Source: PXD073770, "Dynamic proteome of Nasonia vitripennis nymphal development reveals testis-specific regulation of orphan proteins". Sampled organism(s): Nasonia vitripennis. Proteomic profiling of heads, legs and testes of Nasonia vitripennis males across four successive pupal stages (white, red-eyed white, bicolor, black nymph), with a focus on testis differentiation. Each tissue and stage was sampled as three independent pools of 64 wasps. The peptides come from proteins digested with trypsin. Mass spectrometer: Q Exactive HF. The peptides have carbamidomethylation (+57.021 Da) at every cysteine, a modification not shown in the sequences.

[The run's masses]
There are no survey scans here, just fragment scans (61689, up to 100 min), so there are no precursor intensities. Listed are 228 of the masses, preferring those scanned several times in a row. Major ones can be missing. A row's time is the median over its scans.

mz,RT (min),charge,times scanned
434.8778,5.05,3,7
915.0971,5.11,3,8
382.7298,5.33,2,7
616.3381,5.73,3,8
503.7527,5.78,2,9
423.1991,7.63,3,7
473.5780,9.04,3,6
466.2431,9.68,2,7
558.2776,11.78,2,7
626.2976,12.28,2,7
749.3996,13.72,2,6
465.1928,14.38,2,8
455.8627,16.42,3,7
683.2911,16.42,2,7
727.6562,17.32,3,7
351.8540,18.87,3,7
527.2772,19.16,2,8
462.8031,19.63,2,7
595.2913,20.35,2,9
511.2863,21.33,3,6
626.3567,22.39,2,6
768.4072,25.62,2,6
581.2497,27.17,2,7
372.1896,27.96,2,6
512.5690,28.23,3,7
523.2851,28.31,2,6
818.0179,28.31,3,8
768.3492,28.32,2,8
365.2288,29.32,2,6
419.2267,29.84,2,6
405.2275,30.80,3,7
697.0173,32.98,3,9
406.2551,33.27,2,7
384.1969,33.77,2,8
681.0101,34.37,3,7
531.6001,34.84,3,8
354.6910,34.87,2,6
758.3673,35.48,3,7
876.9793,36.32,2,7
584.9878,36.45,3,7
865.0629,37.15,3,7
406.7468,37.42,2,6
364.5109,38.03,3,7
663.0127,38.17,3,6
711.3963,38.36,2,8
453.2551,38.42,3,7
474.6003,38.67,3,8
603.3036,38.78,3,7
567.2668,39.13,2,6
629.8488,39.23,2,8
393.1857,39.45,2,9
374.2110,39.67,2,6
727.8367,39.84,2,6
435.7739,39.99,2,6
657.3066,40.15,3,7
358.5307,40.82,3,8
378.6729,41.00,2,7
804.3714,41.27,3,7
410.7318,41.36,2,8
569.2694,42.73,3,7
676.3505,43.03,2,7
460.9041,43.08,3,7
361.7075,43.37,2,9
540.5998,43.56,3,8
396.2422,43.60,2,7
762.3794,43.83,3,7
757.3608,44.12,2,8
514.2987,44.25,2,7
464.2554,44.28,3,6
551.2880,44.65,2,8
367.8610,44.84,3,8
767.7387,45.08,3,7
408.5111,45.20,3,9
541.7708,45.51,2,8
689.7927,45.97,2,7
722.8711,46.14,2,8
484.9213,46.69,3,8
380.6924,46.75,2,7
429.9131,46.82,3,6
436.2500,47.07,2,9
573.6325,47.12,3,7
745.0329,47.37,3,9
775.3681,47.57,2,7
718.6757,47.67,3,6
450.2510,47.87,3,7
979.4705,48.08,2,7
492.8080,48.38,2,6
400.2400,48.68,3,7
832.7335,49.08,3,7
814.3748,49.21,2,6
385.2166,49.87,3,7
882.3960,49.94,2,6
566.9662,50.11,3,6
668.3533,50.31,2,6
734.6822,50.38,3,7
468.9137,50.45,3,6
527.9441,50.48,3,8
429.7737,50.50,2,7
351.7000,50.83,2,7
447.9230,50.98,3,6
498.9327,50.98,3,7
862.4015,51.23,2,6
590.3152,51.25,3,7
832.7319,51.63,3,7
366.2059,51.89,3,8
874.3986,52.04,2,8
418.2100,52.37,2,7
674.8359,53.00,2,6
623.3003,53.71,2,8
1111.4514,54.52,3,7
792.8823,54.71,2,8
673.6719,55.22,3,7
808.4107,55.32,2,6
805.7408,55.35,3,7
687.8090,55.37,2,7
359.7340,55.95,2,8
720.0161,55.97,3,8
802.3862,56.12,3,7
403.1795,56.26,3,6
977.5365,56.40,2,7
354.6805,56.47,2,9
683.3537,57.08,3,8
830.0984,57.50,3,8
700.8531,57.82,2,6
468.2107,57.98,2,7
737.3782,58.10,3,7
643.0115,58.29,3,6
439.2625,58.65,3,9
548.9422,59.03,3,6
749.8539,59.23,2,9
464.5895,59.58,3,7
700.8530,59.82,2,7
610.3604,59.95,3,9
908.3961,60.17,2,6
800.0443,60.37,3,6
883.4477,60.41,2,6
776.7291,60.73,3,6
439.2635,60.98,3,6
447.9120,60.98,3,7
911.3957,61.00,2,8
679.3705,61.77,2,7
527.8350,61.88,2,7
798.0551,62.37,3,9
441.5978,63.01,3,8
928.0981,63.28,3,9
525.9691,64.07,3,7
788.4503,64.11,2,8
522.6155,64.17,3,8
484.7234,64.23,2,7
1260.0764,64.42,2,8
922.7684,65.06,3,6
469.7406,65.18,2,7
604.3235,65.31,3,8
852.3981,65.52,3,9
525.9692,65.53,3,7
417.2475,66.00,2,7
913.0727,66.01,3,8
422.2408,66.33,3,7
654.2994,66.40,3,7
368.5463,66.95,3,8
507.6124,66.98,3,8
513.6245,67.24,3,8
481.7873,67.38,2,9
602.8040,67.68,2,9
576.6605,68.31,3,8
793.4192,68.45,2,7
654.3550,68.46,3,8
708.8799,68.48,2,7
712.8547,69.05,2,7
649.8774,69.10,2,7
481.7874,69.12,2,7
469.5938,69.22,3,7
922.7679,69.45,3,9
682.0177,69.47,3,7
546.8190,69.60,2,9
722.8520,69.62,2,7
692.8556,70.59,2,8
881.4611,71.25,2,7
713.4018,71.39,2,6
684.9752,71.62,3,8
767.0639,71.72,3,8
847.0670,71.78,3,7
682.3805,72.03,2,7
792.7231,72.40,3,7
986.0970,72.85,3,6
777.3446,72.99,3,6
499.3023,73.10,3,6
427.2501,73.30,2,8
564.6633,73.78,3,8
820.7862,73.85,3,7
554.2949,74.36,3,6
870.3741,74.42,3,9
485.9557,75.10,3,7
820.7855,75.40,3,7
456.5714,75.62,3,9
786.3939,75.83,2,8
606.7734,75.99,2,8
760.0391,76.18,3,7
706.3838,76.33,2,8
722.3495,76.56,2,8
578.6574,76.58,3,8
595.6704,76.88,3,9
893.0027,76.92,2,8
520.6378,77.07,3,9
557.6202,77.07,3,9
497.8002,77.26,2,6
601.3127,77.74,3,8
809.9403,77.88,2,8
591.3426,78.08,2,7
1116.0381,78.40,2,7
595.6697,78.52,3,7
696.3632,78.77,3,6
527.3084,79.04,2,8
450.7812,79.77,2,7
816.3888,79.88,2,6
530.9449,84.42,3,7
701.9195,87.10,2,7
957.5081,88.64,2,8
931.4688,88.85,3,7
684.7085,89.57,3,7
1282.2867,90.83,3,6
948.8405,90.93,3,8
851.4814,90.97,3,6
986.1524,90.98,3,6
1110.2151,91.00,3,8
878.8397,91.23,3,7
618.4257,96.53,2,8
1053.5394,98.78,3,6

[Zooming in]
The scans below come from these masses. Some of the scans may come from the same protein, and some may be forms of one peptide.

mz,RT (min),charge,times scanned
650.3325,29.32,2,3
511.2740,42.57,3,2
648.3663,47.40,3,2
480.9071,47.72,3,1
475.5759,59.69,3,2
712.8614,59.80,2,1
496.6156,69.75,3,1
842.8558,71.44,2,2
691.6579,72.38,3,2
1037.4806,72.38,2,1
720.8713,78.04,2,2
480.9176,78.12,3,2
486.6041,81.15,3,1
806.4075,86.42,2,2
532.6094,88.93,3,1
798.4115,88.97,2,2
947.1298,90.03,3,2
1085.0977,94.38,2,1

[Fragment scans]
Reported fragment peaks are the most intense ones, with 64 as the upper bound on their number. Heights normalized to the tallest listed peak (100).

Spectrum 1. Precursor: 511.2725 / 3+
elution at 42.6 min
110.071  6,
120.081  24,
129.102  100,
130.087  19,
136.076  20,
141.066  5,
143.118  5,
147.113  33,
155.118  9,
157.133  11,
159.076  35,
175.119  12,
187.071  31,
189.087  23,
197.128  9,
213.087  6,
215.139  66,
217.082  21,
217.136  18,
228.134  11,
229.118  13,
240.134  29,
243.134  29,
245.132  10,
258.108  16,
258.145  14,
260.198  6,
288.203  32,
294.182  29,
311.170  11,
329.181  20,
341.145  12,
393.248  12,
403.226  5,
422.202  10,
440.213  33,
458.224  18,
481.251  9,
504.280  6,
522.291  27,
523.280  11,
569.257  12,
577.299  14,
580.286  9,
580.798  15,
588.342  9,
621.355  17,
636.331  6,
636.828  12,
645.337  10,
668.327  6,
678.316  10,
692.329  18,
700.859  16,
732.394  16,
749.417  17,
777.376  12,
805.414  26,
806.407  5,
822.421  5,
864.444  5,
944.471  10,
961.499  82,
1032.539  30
Shortlist:
1. LEEKAPDQVEVFK | 0.99
Source protein: Translationally-controlled tumor protein homolog (100118434, A0A7M7H9E7)
Assignments: 120.081 [F immonium]; 129.102 [y1-H2O]; 130.087 [y1-NH3]; 147.113 [y1]; 197.128 [y3++]; 213.087 [internal PD]; 215.139 [a2]; 228.134 [internal QV]; 229.118 [internal VE]; 240.134 [internal EK-H2O]; 243.134 [b2]; 258.145 [internal EK]; 294.182 [y2]; 311.170 [internal EKA-H2O]; 329.181 [internal EKA]; 341.145 [internal PDQ]; 393.248 [y3]; 440.213 [internal PDQV]; 458.224 [internal EEKA]; 481.251 [y8++]; 504.280 [y4-H2O]; 522.291 [y4]; 569.257 [internal PDQVE]; 621.355 [y5]; 636.331 [y11-H2O++]; 636.828 [y11-NH3++]; 645.337 [y11++]; 668.327 [internal PDQVEV]; 700.859 [y12-H2O++]; 732.394 [y6-NH3]; 749.417 [y6]; 864.444 [y7]; 944.471 [y8-NH3]; 961.499 [y8]; 1032.539 [y9]

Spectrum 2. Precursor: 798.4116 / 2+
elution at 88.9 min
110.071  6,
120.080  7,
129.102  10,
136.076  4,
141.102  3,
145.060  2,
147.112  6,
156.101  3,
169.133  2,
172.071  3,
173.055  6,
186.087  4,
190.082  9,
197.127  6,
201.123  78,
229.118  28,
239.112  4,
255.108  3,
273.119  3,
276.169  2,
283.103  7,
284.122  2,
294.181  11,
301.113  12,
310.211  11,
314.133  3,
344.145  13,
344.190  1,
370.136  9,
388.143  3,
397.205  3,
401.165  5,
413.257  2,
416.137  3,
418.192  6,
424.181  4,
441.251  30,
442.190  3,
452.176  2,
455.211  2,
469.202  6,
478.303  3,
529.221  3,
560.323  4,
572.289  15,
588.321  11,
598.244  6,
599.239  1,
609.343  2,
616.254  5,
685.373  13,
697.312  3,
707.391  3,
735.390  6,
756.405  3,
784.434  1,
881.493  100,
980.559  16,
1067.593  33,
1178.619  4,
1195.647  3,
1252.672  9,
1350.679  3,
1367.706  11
Shortlist:
1. DIDGQSVPVLMFFK | 0.99
Source protein: Translationally-controlled tumor protein homolog (100118434, A0A7M7H9E7)
Assignments: 120.080 [F immonium]; 129.102 [y1-H2O]; 145.060 [internal DG-CO]; 147.112 [y1]; 169.133 [internal VP-CO]; 173.055 [internal DG]; 186.087 [internal GQ]; 197.127 [internal VP]; 201.123 [a2]; 229.118 [b2]; 255.108 [internal GQS-H2O]; 273.119 [internal GQS]; 276.169 [y2-H2O]; 294.181 [y2]; 301.113 [internal DGQ]; 310.211 [internal PVL]; 344.145 [b3]; 388.143 [internal DGQS]; 401.165 [b4]; 441.251 [y3]; 529.221 [b5]; 572.289 [y4]; 588.321 [internal PVLMF]; 598.244 [b6-H2O]; 616.254 [b6]; 685.373 [y5]; 697.312 [b7-H2O]; 735.390 [internal PVLMFF]; 784.434 [y6]; 881.493 [y7]; 980.559 [y8]; 1067.593 [y9]; 1178.619 [y10-NH3]; 1195.647 [y10]; 1252.672 [y11]; 1350.679 [y12-NH3]; 1367.706 [y12]

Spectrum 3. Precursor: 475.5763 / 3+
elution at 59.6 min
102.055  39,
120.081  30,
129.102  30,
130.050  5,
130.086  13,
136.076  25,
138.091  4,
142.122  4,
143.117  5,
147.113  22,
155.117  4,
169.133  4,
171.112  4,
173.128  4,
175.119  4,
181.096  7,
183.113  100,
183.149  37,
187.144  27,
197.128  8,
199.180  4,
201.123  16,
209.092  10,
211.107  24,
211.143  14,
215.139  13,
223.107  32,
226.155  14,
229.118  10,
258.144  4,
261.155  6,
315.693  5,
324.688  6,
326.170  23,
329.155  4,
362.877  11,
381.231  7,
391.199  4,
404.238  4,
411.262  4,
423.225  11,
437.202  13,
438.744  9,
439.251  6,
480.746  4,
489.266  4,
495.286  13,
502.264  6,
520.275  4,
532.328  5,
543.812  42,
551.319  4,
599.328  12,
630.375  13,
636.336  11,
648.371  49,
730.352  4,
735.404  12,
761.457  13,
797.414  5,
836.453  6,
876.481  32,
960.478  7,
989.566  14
Shortlist:
1. SYTLYLKDYMK | 0.90
Source protein: Translationally-controlled tumor protein homolog (100118434, A0A7M7H9E7)
Assignments: 129.102 [y1-H2O]; 130.086 [y1-NH3]; 136.076 [Y immonium]; 147.113 [y1]; 223.107 [a2]; 480.746 [y7++]; 797.414 [y6]; 960.478 [y7]

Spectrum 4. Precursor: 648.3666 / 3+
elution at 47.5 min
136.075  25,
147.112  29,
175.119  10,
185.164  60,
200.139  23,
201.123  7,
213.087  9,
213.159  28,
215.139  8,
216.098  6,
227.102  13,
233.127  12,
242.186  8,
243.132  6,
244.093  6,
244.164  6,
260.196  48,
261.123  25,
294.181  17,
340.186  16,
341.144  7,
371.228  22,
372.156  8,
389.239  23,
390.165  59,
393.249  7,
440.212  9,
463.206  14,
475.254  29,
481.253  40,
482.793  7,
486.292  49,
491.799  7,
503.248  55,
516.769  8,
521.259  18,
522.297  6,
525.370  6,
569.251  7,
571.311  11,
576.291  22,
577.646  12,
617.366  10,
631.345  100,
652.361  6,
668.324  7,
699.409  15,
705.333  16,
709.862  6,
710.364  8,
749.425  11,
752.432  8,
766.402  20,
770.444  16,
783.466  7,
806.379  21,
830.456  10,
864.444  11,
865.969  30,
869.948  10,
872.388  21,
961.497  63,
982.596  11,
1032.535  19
Relative to scan 1, the neutral mass is about 411.28 Da heavier. The peaks in common include that scan's y2, y3, y4, y6, y7, y8, y8++ and y9.
Shortlist:
1. LVAKLEEKAPDQVEVFK | 0.99
Source protein: Translationally-controlled tumor protein homolog (100118434, A0A7M7H9E7)
Assignments: 147.112 [y1]; 185.164 [a2]; 213.159 [b2]; 294.181 [y2]; 341.144 [internal PDQ]; 371.228 [internal KLE]; 393.249 [y3]; 440.212 [internal PDQV]; 475.254 [internal VEVF]; 481.253 [y8++]; 482.793 [b9-H2O++]; 491.799 [b9++]; 516.769 [y9++]; 522.297 [y4]; 525.370 [b5]; 569.251 [internal PDQVE]; 577.646 [y15+++]; 668.324 [internal PDQVEV]; 709.862 [y12++]; 710.364 [y12++ isotope]; 749.425 [y6]; 766.402 [y13++]; 783.466 [b7]; 830.456 [y14++]; 864.444 [y7]; 865.969 [y15++]; 961.497 [y8]; 982.596 [b9]; 1032.535 [y9]

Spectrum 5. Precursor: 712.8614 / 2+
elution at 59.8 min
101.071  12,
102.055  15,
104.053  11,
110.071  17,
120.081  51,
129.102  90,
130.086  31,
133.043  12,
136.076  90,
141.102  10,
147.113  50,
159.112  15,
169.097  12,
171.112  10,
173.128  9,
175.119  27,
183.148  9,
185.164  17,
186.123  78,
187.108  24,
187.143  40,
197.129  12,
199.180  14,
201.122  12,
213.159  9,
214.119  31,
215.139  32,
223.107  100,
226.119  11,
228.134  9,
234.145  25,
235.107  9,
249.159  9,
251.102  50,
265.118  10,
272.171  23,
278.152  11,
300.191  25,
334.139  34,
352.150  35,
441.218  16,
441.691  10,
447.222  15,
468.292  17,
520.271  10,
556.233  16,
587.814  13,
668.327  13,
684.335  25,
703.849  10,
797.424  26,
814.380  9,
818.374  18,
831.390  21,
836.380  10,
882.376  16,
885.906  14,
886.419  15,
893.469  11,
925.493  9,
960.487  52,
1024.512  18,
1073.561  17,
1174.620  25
The same neutral mass as scan 3, in a different charge state and at about the same time. The peaks in common include that scan's y1, y6 and y7.
Shortlist:
1. SYTLYLKDYMK | 0.99
Source protein: Translationally-controlled tumor protein homolog (100118434, A0A7M7H9E7)
Assignments: 104.053 [M immonium]; 129.102 [y1-H2O]; 130.086 [y1-NH3]; 136.076 [Y immonium]; 147.113 [y1]; 187.143 [internal TL-CO]; 197.129 [internal TL-H2O]; 215.139 [internal TL]; 223.107 [a2]; 251.102 [b2]; 265.118 [internal YT]; 278.152 [y2]; 334.139 [b3-H2O]; 352.150 [b3]; 441.218 [y3]; 447.222 [b4-H2O]; 556.233 [y4]; 587.814 [y9++]; 684.335 [y5]; 703.849 [precursor-H2O++]; 797.424 [y6]; 960.487 [y7]; 1073.561 [y8]; 1174.620 [y9]

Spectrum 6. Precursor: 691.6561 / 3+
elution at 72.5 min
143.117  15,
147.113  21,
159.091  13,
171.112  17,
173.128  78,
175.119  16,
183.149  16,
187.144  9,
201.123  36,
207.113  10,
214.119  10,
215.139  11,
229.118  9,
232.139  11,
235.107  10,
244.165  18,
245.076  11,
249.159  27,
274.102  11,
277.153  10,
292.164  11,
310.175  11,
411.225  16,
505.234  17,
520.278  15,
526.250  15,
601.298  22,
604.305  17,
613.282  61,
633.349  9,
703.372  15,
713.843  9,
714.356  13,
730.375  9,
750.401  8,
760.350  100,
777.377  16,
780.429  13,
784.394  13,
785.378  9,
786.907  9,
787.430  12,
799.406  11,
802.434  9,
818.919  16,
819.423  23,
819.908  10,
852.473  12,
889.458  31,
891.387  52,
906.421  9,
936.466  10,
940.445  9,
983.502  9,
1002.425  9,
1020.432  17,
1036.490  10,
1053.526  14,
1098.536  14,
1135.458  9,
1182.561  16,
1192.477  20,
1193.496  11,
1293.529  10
Shortlist:
1. IYKDIFTGDEMFSDTYK | 0.99
Source protein: Translationally-controlled tumor protein homolog (100118434, A0A7M7H9E7)
Assignments: 147.113 [y1]; 201.123 [internal DI-CO]; 207.113 [internal FS-CO]; 229.118 [internal DI]; 235.107 [internal FS]; 245.076 [internal DE]; 249.159 [a2]; 274.102 [internal TGD]; 277.153 [b2]; 292.164 [y2-H2O]; 310.175 [y2]; 411.225 [y3]; 520.278 [b4]; 526.250 [y4]; 613.282 [y5]; 760.350 [y6]; 780.429 [b6]; 891.387 [y7]; 1002.425 [y8-H2O]; 1020.432 [y8]; 1036.490 [b9-NH3]; 1053.526 [b9]; 1135.458 [y9]; 1182.561 [b10]; 1192.477 [y10]; 1293.529 [y11]

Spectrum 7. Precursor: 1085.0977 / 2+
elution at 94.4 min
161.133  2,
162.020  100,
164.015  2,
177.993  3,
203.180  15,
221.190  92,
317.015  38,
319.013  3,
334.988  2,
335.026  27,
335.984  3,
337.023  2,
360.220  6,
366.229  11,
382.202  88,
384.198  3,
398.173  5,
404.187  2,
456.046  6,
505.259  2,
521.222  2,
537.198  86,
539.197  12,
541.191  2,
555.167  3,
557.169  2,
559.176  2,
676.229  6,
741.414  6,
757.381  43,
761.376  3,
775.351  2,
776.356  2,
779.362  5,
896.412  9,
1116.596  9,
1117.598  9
Shortlist: unassigned

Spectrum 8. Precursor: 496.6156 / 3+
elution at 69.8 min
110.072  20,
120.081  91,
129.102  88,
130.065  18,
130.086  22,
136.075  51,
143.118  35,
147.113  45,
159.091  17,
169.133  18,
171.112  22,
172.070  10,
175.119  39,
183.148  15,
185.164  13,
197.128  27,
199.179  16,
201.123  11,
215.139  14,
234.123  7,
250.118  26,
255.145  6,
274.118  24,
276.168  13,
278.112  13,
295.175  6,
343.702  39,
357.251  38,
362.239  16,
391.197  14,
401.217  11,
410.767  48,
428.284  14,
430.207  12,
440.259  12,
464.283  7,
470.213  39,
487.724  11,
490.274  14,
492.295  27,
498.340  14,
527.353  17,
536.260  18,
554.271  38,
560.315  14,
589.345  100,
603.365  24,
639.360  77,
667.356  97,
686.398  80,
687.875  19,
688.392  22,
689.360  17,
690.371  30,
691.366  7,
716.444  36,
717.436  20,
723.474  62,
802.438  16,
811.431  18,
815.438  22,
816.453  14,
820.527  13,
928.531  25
Shortlist:
1. IGNFKIEPPGLFR | 0.99
Source protein: DNA topoisomerase I (A0A7M7QED8)
Assignments: 120.081 [F immonium]; 143.118 [a2]; 171.112 [b2]; 175.119 [y1]; 295.175 [y5++]; 343.702 [y6++]; 492.295 [y4]; 560.315 [b5]; 589.345 [y5]; 686.398 [y6]; 687.875 [y12++]; 802.438 [b7]; 815.438 [y7]; 928.531 [y8]
Apparently also in the isolation window: RYFSLPPVVAPLK/3 at m/z 496.30, with 147.113 [y1]; 357.251 [y3]; 428.284 [y4]; 527.353 [y5]; 554.271 [b4]; 667.356 [b5]; 723.474 [y7]; 820.527 [y8]

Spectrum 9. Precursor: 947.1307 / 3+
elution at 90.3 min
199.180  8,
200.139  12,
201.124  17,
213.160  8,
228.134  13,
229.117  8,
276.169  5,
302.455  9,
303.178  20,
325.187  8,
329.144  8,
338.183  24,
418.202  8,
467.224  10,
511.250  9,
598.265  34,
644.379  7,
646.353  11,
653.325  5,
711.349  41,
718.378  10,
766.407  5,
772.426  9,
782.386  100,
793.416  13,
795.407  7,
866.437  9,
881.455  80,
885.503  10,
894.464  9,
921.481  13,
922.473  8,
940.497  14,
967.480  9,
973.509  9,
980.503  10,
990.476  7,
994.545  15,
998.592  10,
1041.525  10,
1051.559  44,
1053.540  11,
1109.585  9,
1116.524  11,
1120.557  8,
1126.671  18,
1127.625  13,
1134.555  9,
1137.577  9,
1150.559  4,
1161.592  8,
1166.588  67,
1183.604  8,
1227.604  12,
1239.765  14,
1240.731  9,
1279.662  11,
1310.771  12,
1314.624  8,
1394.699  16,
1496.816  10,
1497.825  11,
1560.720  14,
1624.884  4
Shortlist:
1. FKELQFFTGESMDIDGLVALMEYR | 0.99
Source protein: Translationally-controlled tumor protein homolog (100118434, A0A7M7H9E7)
Assignments: 201.124 [internal DI-CO]; 213.160 [internal LV]; 229.117 [internal DI]; 276.169 [b2]; 338.183 [y2]; 467.224 [y3]; 598.265 [y4]; 646.353 [b5]; 711.349 [y5]; 782.386 [y6]; 793.416 [b6]; 881.455 [y7]; 922.473 [b7-H2O]; 940.497 [b7]; 994.545 [y8]; 1041.525 [b8]; 1051.559 [y9]; 1166.588 [y10]; 1227.604 [b10]; 1279.662 [y11]; 1314.624 [b11]; 1394.699 [y12]; 1560.720 [b13]

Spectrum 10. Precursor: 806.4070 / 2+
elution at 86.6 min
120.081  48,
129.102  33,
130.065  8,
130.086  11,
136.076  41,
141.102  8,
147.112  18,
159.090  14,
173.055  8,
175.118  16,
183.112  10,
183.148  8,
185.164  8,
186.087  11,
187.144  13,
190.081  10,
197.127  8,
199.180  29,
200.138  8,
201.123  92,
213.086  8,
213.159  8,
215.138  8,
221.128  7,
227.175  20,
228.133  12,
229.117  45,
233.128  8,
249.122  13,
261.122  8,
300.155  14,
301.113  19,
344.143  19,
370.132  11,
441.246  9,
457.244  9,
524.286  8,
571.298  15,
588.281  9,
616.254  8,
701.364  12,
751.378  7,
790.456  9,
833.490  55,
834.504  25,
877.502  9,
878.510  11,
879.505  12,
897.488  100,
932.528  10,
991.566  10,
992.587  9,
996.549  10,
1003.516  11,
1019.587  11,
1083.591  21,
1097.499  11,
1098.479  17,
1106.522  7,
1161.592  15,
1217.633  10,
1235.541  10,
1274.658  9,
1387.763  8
Against scan 2, this peptide measures about 15.99 Da heavier. Recurring here: that scan's b2, b3, b6, y1 and y3. Moved by the same mass: that scan's y4 to 588.281, y5 to 701.364, y7 to 897.488, y8 to 996.549, y9 to 1083.591.
Shortlist:
1. DIDGQSVPVLM(ox)FFK | 0.99
Source protein: Translationally-controlled tumor protein homolog (100118434, A0A7M7H9E7)
Assignments: 120.081 [F immonium]; 129.102 [y1-H2O]; 130.086 [y1-NH3]; 147.112 [y1]; 201.123 [a2]; 229.117 [b2]; 301.113 [internal DGQ]; 344.143 [b3]; 441.246 [y3]; 457.244 [internal PVLM(ox)]; 524.286 [y4-CH4SO]; 588.281 [y4]; 616.254 [b6]; 701.364 [y5]; 751.378 [internal PVLM(ox)FF]; 833.490 [y7-CH4SO]; 897.488 [y7]; 996.549 [y8]; 1019.587 [y9-CH4SO]; 1083.591 [y9]

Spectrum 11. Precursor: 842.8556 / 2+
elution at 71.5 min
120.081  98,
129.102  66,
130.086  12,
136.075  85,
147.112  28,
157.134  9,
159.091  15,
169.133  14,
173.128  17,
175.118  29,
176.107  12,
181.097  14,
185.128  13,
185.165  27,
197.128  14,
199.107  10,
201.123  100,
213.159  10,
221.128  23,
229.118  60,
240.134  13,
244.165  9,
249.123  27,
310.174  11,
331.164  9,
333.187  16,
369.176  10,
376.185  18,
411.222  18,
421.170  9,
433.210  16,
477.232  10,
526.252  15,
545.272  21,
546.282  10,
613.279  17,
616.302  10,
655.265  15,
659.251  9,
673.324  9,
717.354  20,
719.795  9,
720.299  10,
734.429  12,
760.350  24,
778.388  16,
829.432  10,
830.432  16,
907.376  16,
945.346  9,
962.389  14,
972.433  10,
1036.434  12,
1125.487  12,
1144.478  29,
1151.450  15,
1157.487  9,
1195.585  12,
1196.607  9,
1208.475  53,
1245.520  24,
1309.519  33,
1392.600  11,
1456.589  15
Compared with scan 6, this peptide measures about 388.25 Da lighter. Recurring here: that scan's y1, y2, y3, y4, y5 and y6.
Shortlist:
1. DIFTGDEM(ox)FSDTYK | 0.99
Source protein: Translationally-controlled tumor protein homolog (100118434, A0A7M7H9E7)
Assignments: 120.081 [F immonium]; 129.102 [y1-H2O]; 130.086 [y1-NH3]; 136.075 [Y immonium]; 147.112 [y1]; 201.123 [a2]; 221.128 [internal FT-CO]; 229.118 [b2]; 249.123 [internal FT]; 310.174 [y2]; 376.185 [b3]; 411.222 [y3]; 421.170 [internal FTGD]; 477.232 [b4]; 526.252 [y4]; 613.279 [y5]; 655.265 [y11++]; 719.795 [y12-H2O++]; 720.299 [y12-H2O++ isotope]; 760.350 [y6]; 907.376 [y7]; 972.433 [y8-CH4SO]; 1036.434 [y8]; 1144.478 [y10-CH4SO]; 1151.450 [y9]; 1208.475 [y10]; 1245.520 [y11-CH4SO]; 1309.519 [y11]; 1456.589 [y12]

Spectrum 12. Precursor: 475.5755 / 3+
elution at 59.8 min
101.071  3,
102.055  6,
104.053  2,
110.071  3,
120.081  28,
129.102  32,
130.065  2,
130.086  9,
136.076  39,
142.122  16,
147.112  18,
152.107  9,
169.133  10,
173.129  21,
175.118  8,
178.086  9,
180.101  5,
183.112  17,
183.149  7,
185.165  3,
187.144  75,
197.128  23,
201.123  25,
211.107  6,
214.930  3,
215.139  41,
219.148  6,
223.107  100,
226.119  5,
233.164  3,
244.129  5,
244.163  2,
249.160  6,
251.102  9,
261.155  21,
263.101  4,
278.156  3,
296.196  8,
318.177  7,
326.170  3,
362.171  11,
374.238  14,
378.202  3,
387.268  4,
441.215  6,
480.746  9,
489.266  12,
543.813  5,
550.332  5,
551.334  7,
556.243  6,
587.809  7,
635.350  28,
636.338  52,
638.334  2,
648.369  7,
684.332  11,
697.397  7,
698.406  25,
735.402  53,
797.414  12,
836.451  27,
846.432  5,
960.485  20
Same precursor as scan 3 and at about the same time. Shared peaks include scan 3's y1, y6, y7 and y7++.
Shortlist:
1. SYTLYLKDYMK | 0.99
Source protein: Translationally-controlled tumor protein homolog (100118434, A0A7M7H9E7)
Assignments: 104.053 [M immonium]; 129.102 [y1-H2O]; 130.086 [y1-NH3]; 136.076 [Y immonium]; 147.112 [y1]; 223.107 [a2]; 251.102 [b2]; 278.156 [y2]; 378.202 [internal YTL]; 441.215 [y3]; 480.746 [y7++]; 556.243 [y4]; 587.809 [y9++]; 684.332 [y5]; 797.414 [y6]; 960.485 [y7]

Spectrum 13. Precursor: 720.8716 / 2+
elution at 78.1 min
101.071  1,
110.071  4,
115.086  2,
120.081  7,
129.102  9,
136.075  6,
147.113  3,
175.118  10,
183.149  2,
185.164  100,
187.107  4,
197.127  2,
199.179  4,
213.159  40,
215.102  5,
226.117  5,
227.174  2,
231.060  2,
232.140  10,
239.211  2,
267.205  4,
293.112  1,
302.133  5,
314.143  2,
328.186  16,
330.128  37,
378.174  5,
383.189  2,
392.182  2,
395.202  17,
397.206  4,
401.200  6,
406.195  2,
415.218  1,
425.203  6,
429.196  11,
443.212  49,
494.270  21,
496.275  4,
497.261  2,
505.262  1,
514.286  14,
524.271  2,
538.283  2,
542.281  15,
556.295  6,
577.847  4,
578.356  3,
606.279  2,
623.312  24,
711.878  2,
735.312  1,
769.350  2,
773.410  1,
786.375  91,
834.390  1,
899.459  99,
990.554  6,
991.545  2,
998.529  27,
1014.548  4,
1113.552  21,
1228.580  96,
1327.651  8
Shortlist:
1. LVDDVIYEVYGR | 0.99
Source protein: Translationally-controlled tumor protein homolog (100118434, A0A7M7H9E7)
Assignments: 136.075 [Y immonium]; 175.118 [y1]; 185.164 [a2]; 187.107 [internal VD-CO]; 213.159 [b2]; 215.102 [internal VD]; 231.060 [internal DD]; 232.140 [y2]; 293.112 [internal YE]; 328.186 [b3]; 330.128 [internal VDD]; 378.174 [y3-NH3]; 392.182 [internal YEV]; 395.202 [y3]; 406.195 [internal IYE]; 415.218 [a4]; 425.203 [b4-H2O]; 429.196 [internal VDDV]; 443.212 [b4]; 494.270 [y4]; 505.262 [internal VIYE]; 514.286 [a5]; 524.271 [b5-H2O]; 542.281 [b5]; 623.312 [y5]; 769.350 [y6-NH3]; 786.375 [y6]; 899.459 [y7]; 998.529 [y8]; 1113.552 [y9]; 1228.580 [y10]; 1327.651 [y11]

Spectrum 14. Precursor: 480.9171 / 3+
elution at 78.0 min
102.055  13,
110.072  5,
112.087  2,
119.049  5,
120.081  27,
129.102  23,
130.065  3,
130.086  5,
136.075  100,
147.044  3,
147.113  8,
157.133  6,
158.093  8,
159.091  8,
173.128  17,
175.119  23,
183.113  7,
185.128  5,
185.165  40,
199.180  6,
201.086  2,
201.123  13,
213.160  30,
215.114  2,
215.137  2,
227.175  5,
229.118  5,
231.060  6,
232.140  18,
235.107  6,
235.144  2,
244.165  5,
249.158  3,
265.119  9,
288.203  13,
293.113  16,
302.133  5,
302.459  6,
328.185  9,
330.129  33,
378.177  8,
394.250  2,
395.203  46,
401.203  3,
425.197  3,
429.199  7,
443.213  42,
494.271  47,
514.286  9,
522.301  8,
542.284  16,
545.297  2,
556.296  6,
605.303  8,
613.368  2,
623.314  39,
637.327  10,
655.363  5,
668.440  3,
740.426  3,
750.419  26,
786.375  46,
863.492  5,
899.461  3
Same neutral mass as scan 13, in a different charge state and at about the same time. The peaks in common include that scan's b5, y1, y2, y3, y4, y5, y6 and y7.
Shortlist:
1. LVDDVIYEVYGR | 0.99
Source protein: Translationally-controlled tumor protein homolog (100118434, A0A7M7H9E7)
Assignments: 102.055 [E immonium]; 112.087 [R-NH3 immonium]; 136.075 [Y immonium]; 158.093 [y1-NH3]; 175.119 [y1]; 185.165 [a2]; 201.123 [internal EV-CO]; 213.160 [b2]; 215.114 [y2-NH3]; 229.118 [internal EV]; 231.060 [internal DD]; 232.140 [y2]; 265.119 [internal YE-CO]; 293.113 [internal YE]; 328.185 [b3]; 330.129 [internal VDD]; 378.177 [y3-NH3]; 395.203 [y3]; 429.199 [internal VDDV]; 443.213 [b4]; 494.271 [y4]; 514.286 [a5]; 542.284 [b5]; 605.303 [y5-H2O]; 623.314 [y5]; 655.363 [b6]; 786.375 [y6]; 899.461 [y7]

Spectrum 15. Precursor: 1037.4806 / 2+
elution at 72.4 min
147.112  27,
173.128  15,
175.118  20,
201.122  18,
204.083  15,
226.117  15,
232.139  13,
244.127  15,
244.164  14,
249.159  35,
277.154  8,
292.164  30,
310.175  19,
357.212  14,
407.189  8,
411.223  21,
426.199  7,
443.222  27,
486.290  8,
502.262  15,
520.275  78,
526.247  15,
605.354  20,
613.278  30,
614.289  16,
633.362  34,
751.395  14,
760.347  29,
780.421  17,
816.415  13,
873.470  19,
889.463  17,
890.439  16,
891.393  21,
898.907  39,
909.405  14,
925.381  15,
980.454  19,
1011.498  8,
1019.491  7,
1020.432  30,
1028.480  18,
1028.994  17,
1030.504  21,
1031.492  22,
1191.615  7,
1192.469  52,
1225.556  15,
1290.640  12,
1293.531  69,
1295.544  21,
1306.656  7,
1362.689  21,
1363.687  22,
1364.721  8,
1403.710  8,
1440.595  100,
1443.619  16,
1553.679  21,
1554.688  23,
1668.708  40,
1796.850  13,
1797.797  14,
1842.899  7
Shortlist:
1. IYKDIFTGDEMFSDTYK at M+1 | 0.99
Source protein: Translationally-controlled tumor protein homolog (100118434, A0A7M7H9E7)
Assignments: 147.112 [y1]; 244.127 [internal KD]; 249.159 [a2]; 277.154 [b2]; 292.164 [y2-H2O]; 310.175 [y2]; 357.212 [internal KDI]; 407.189 [internal YKD]; 411.223 [y3]; 502.262 [b4-H2O]; 520.275 [b4]; 526.247 [y4]; 613.278 [y5]; 633.362 [b5]; 760.347 [y6]; 780.421 [b6]; 891.393 [y7]; 898.907 [y15++]; 1020.432 [y8]; 1028.480 [precursor-NH3++]; 1192.469 [y10]; 1293.531 [y11]; 1440.595 [y12]; 1553.679 [y13]; 1554.688 [y13 isotope]; 1668.708 [y14]

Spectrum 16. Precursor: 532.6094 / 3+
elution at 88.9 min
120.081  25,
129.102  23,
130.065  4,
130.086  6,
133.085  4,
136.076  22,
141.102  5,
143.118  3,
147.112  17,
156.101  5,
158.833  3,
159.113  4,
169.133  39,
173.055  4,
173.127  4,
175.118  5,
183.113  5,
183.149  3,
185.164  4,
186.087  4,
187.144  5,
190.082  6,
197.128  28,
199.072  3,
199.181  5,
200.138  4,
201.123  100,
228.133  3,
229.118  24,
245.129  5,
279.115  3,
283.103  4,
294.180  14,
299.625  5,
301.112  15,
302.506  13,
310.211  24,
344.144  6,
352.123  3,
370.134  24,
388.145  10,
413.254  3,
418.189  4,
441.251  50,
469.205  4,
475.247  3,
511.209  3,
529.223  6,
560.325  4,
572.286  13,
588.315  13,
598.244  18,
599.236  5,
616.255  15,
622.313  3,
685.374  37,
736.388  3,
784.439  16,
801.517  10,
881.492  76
The same neutral mass as scan 2, at another charge and at about the same time. The peaks in common include that scan's b6, y1, y2, y3, y4, y5, y6 and y7.
Shortlist:
1. DIDGQSVPVLMFFK | 0.99
Source protein: Translationally-controlled tumor protein homolog (100118434, A0A7M7H9E7)
Assignments: 120.081 [F immonium]; 129.102 [y1-H2O]; 130.086 [y1-NH3]; 147.112 [y1]; 169.133 [internal VP-CO]; 173.055 [internal DG]; 186.087 [internal GQ]; 197.128 [internal VP]; 201.123 [a2]; 229.118 [b2]; 245.129 [internal LM]; 279.115 [internal MF]; 294.180 [y2]; 301.112 [internal DGQ]; 310.211 [internal PVL]; 344.144 [b3]; 388.145 [internal DGQS]; 441.251 [y3]; 511.209 [b5-H2O]; 529.223 [b5]; 572.286 [y4]; 588.315 [internal PVLMF]; 598.244 [b6-H2O]; 616.255 [b6]; 685.374 [y5]; 784.439 [y6]; 881.492 [y7]

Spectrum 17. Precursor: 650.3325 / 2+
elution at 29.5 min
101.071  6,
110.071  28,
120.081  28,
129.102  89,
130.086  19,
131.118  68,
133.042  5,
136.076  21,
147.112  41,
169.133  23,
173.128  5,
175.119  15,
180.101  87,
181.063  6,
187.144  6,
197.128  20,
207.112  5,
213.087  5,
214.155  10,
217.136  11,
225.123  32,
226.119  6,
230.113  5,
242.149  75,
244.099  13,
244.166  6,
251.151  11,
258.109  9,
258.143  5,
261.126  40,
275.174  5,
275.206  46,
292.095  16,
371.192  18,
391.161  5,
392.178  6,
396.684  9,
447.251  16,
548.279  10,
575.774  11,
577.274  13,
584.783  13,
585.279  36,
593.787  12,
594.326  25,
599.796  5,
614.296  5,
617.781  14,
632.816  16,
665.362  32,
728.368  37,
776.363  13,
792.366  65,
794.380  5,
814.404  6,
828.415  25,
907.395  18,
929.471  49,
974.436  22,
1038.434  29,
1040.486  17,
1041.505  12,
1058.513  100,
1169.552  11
Shortlist:
1. LQETYAFGDKK | 0.99
Source protein: Translationally-controlled tumor protein homolog (100118434, A0A7M7H9E7)
Assignments: 101.071 [Q immonium]; 120.081 [F immonium]; 129.102 [y1-H2O]; 130.086 [y1-NH3]; 136.076 [Y immonium]; 147.112 [y1]; 214.155 [a2]; 225.123 [b2-NH3]; 230.113 [internal QE-CO]; 242.149 [b2]; 258.109 [internal QE]; 275.206 [y2]; 371.192 [b3]; 391.161 [internal AFGD]; 447.251 [y4]; 577.274 [b10++]; 584.783 [y10-H2O++]; 585.279 [y10-NH3++]; 593.787 [y10++]; 594.326 [y5]; 665.362 [y6]; 828.415 [y7]; 929.471 [y8]; 1040.486 [y9-H2O]; 1058.513 [y9]; 1169.552 [y10-NH3]
Apparently also in the isolation window: LM(ox)MDPM(ox)TGTNR/2 at m/z 649.78, with 175.119 [y1]; 261.126 [b2]; 548.279 [y5]; 792.366 [y7]; 907.395 [y8]; 1038.434 [y9]

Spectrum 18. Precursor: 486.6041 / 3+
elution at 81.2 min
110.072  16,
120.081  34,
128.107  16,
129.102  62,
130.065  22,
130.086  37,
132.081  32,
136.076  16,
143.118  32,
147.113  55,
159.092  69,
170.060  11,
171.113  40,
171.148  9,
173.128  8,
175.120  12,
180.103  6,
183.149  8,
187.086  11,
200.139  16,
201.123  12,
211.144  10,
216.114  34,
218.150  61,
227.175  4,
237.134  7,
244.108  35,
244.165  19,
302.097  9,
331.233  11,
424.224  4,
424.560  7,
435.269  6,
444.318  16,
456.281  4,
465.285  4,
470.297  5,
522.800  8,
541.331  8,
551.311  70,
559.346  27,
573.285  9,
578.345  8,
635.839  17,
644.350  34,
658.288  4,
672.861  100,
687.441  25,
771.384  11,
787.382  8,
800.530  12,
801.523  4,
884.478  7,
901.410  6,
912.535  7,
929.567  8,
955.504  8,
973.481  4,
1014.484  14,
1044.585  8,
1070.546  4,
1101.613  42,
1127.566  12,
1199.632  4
Shortlist:
1. LGWGDELKDLIAK | 0.99
Source protein: Deacetylase sirtuin-type domain-containing protein (A0A7M7J8K6)
Assignments: 129.102 [y1-H2O]; 130.086 [y1-NH3]; 143.118 [a2]; 147.113 [y1]; 159.092 [W immonium]; 171.113 [b2]; 200.139 [y2-H2O]; 201.123 [y2-NH3]; 216.114 [internal GW-CO]; 218.150 [y2]; 227.175 [internal LI]; 244.108 [internal GW]; 302.097 [internal GDE]; 331.233 [y3]; 444.318 [y4]; 456.281 [y8-H2O++]; 465.285 [y8++]; 470.297 [internal LKDL]; 522.800 [y9++]; 541.331 [y5-H2O]; 551.311 [y10++]; 559.346 [y5]; 635.839 [y11-NH3++]; 644.350 [y11++]; 658.288 [b6]; 672.861 [y12++]; 687.441 [y6]; 800.530 [y7]; 912.535 [y8-NH3]; 929.567 [y8]; 1014.484 [b9]; 1044.585 [y9]; 1101.613 [y10]; 1127.566 [b10]

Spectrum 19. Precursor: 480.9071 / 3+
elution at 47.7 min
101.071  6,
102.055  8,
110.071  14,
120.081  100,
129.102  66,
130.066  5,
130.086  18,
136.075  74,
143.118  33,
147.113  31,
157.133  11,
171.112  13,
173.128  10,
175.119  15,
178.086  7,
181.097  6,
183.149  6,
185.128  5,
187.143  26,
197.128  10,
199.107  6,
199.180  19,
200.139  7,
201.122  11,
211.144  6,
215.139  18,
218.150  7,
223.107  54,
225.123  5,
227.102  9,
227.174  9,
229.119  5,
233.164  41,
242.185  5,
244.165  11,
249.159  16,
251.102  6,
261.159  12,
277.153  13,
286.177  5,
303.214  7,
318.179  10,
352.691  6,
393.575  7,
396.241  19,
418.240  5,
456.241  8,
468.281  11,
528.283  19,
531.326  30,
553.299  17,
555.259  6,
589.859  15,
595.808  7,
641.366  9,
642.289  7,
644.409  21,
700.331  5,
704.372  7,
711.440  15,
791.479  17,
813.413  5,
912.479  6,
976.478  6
Compared with scan 5, this peptide measures about 15.99 Da heavier. Shared peaks include that scan's b2 and y1. Moved by the same mass, divided by the ion's charge: that scan's y5 to 700.331, y6 to 813.413, y7 to 976.478, y9++ to 595.808.
Shortlist:
1. SYTLYLKDYM(ox)K | 0.99
Source protein: Translationally-controlled tumor protein homolog (100118434, A0A7M7H9E7)
Assignments: 129.102 [y1-H2O]; 130.086 [y1-NH3]; 136.075 [Y immonium]; 147.113 [y1]; 223.107 [a2]; 251.102 [b2]; 595.808 [y9++]; 700.331 [y5]; 813.413 [y6]; 912.479 [y7-CH4SO]; 976.478 [y7]

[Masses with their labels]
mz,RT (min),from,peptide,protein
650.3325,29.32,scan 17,LQETYAFGDKK,Translationally-controlled tumor protein homolog (A0A7M7H9E7)
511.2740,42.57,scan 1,LEEKAPDQVEVFK,Translationally-controlled tumor protein homolog (A0A7M7H9E7)
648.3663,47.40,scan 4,LVAKLEEKAPDQVEVFK,Translationally-controlled tumor protein homolog (A0A7M7H9E7)
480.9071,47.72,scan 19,SYTLYLKDYM(ox)K,Translationally-controlled tumor protein homolog (A0A7M7H9E7)
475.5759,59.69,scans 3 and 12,SYTLYLKDYMK,Translationally-controlled tumor protein homolog (A0A7M7H9E7)
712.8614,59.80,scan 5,SYTLYLKDYMK,Translationally-controlled tumor protein homolog (A0A7M7H9E7)
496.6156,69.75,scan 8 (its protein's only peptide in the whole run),IGNFKIEPPGLFR,DNA topoisomerase I (A0A7M7QED8) (rests on one peptide)
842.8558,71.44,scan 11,DIFTGDEM(ox)FSDTYK,Translationally-controlled tumor protein homolog (A0A7M7H9E7)
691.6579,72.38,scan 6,IYKDIFTGDEMFSDTYK,Translationally-controlled tumor protein homolog (A0A7M7H9E7)
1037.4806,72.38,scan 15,IYKDIFTGDEMFSDTYK at M+1,Translationally-controlled tumor protein homolog (A0A7M7H9E7)
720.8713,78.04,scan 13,LVDDVIYEVYGR,Translationally-controlled tumor protein homolog (A0A7M7H9E7)
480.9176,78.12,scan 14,LVDDVIYEVYGR,Translationally-controlled tumor protein homolog (A0A7M7H9E7)
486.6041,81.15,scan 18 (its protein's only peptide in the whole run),LGWGDELKDLIAK,Deacetylase sirtuin-type domain-containing protein (A0A7M7J8K6) (rests on one peptide)
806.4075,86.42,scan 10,DIDGQSVPVLM(ox)FFK,Translationally-controlled tumor protein homolog (A0A7M7H9E7)
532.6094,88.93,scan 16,DIDGQSVPVLMFFK,Translationally-controlled tumor protein homolog (A0A7M7H9E7)
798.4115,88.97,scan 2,DIDGQSVPVLMFFK,Translationally-controlled tumor protein homolog (A0A7M7H9E7)
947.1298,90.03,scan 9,FKELQFFTGESMDIDGLVALMEYR,Translationally-controlled tumor protein homolog (A0A7M7H9E7)
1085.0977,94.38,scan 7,no label,-

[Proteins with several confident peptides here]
- Scans 1, 2, 3, 4, 5, 6, 9, 10, 11, 12, 13, 14, 15, 16, 17 and 19: 9 peptides of Translationally-controlled tumor protein homolog (100118434, A0A7M7H9E7). These scans cover residues 3-19, 22-33, 74-95, 97-113 and 127-164 of its 172 residues.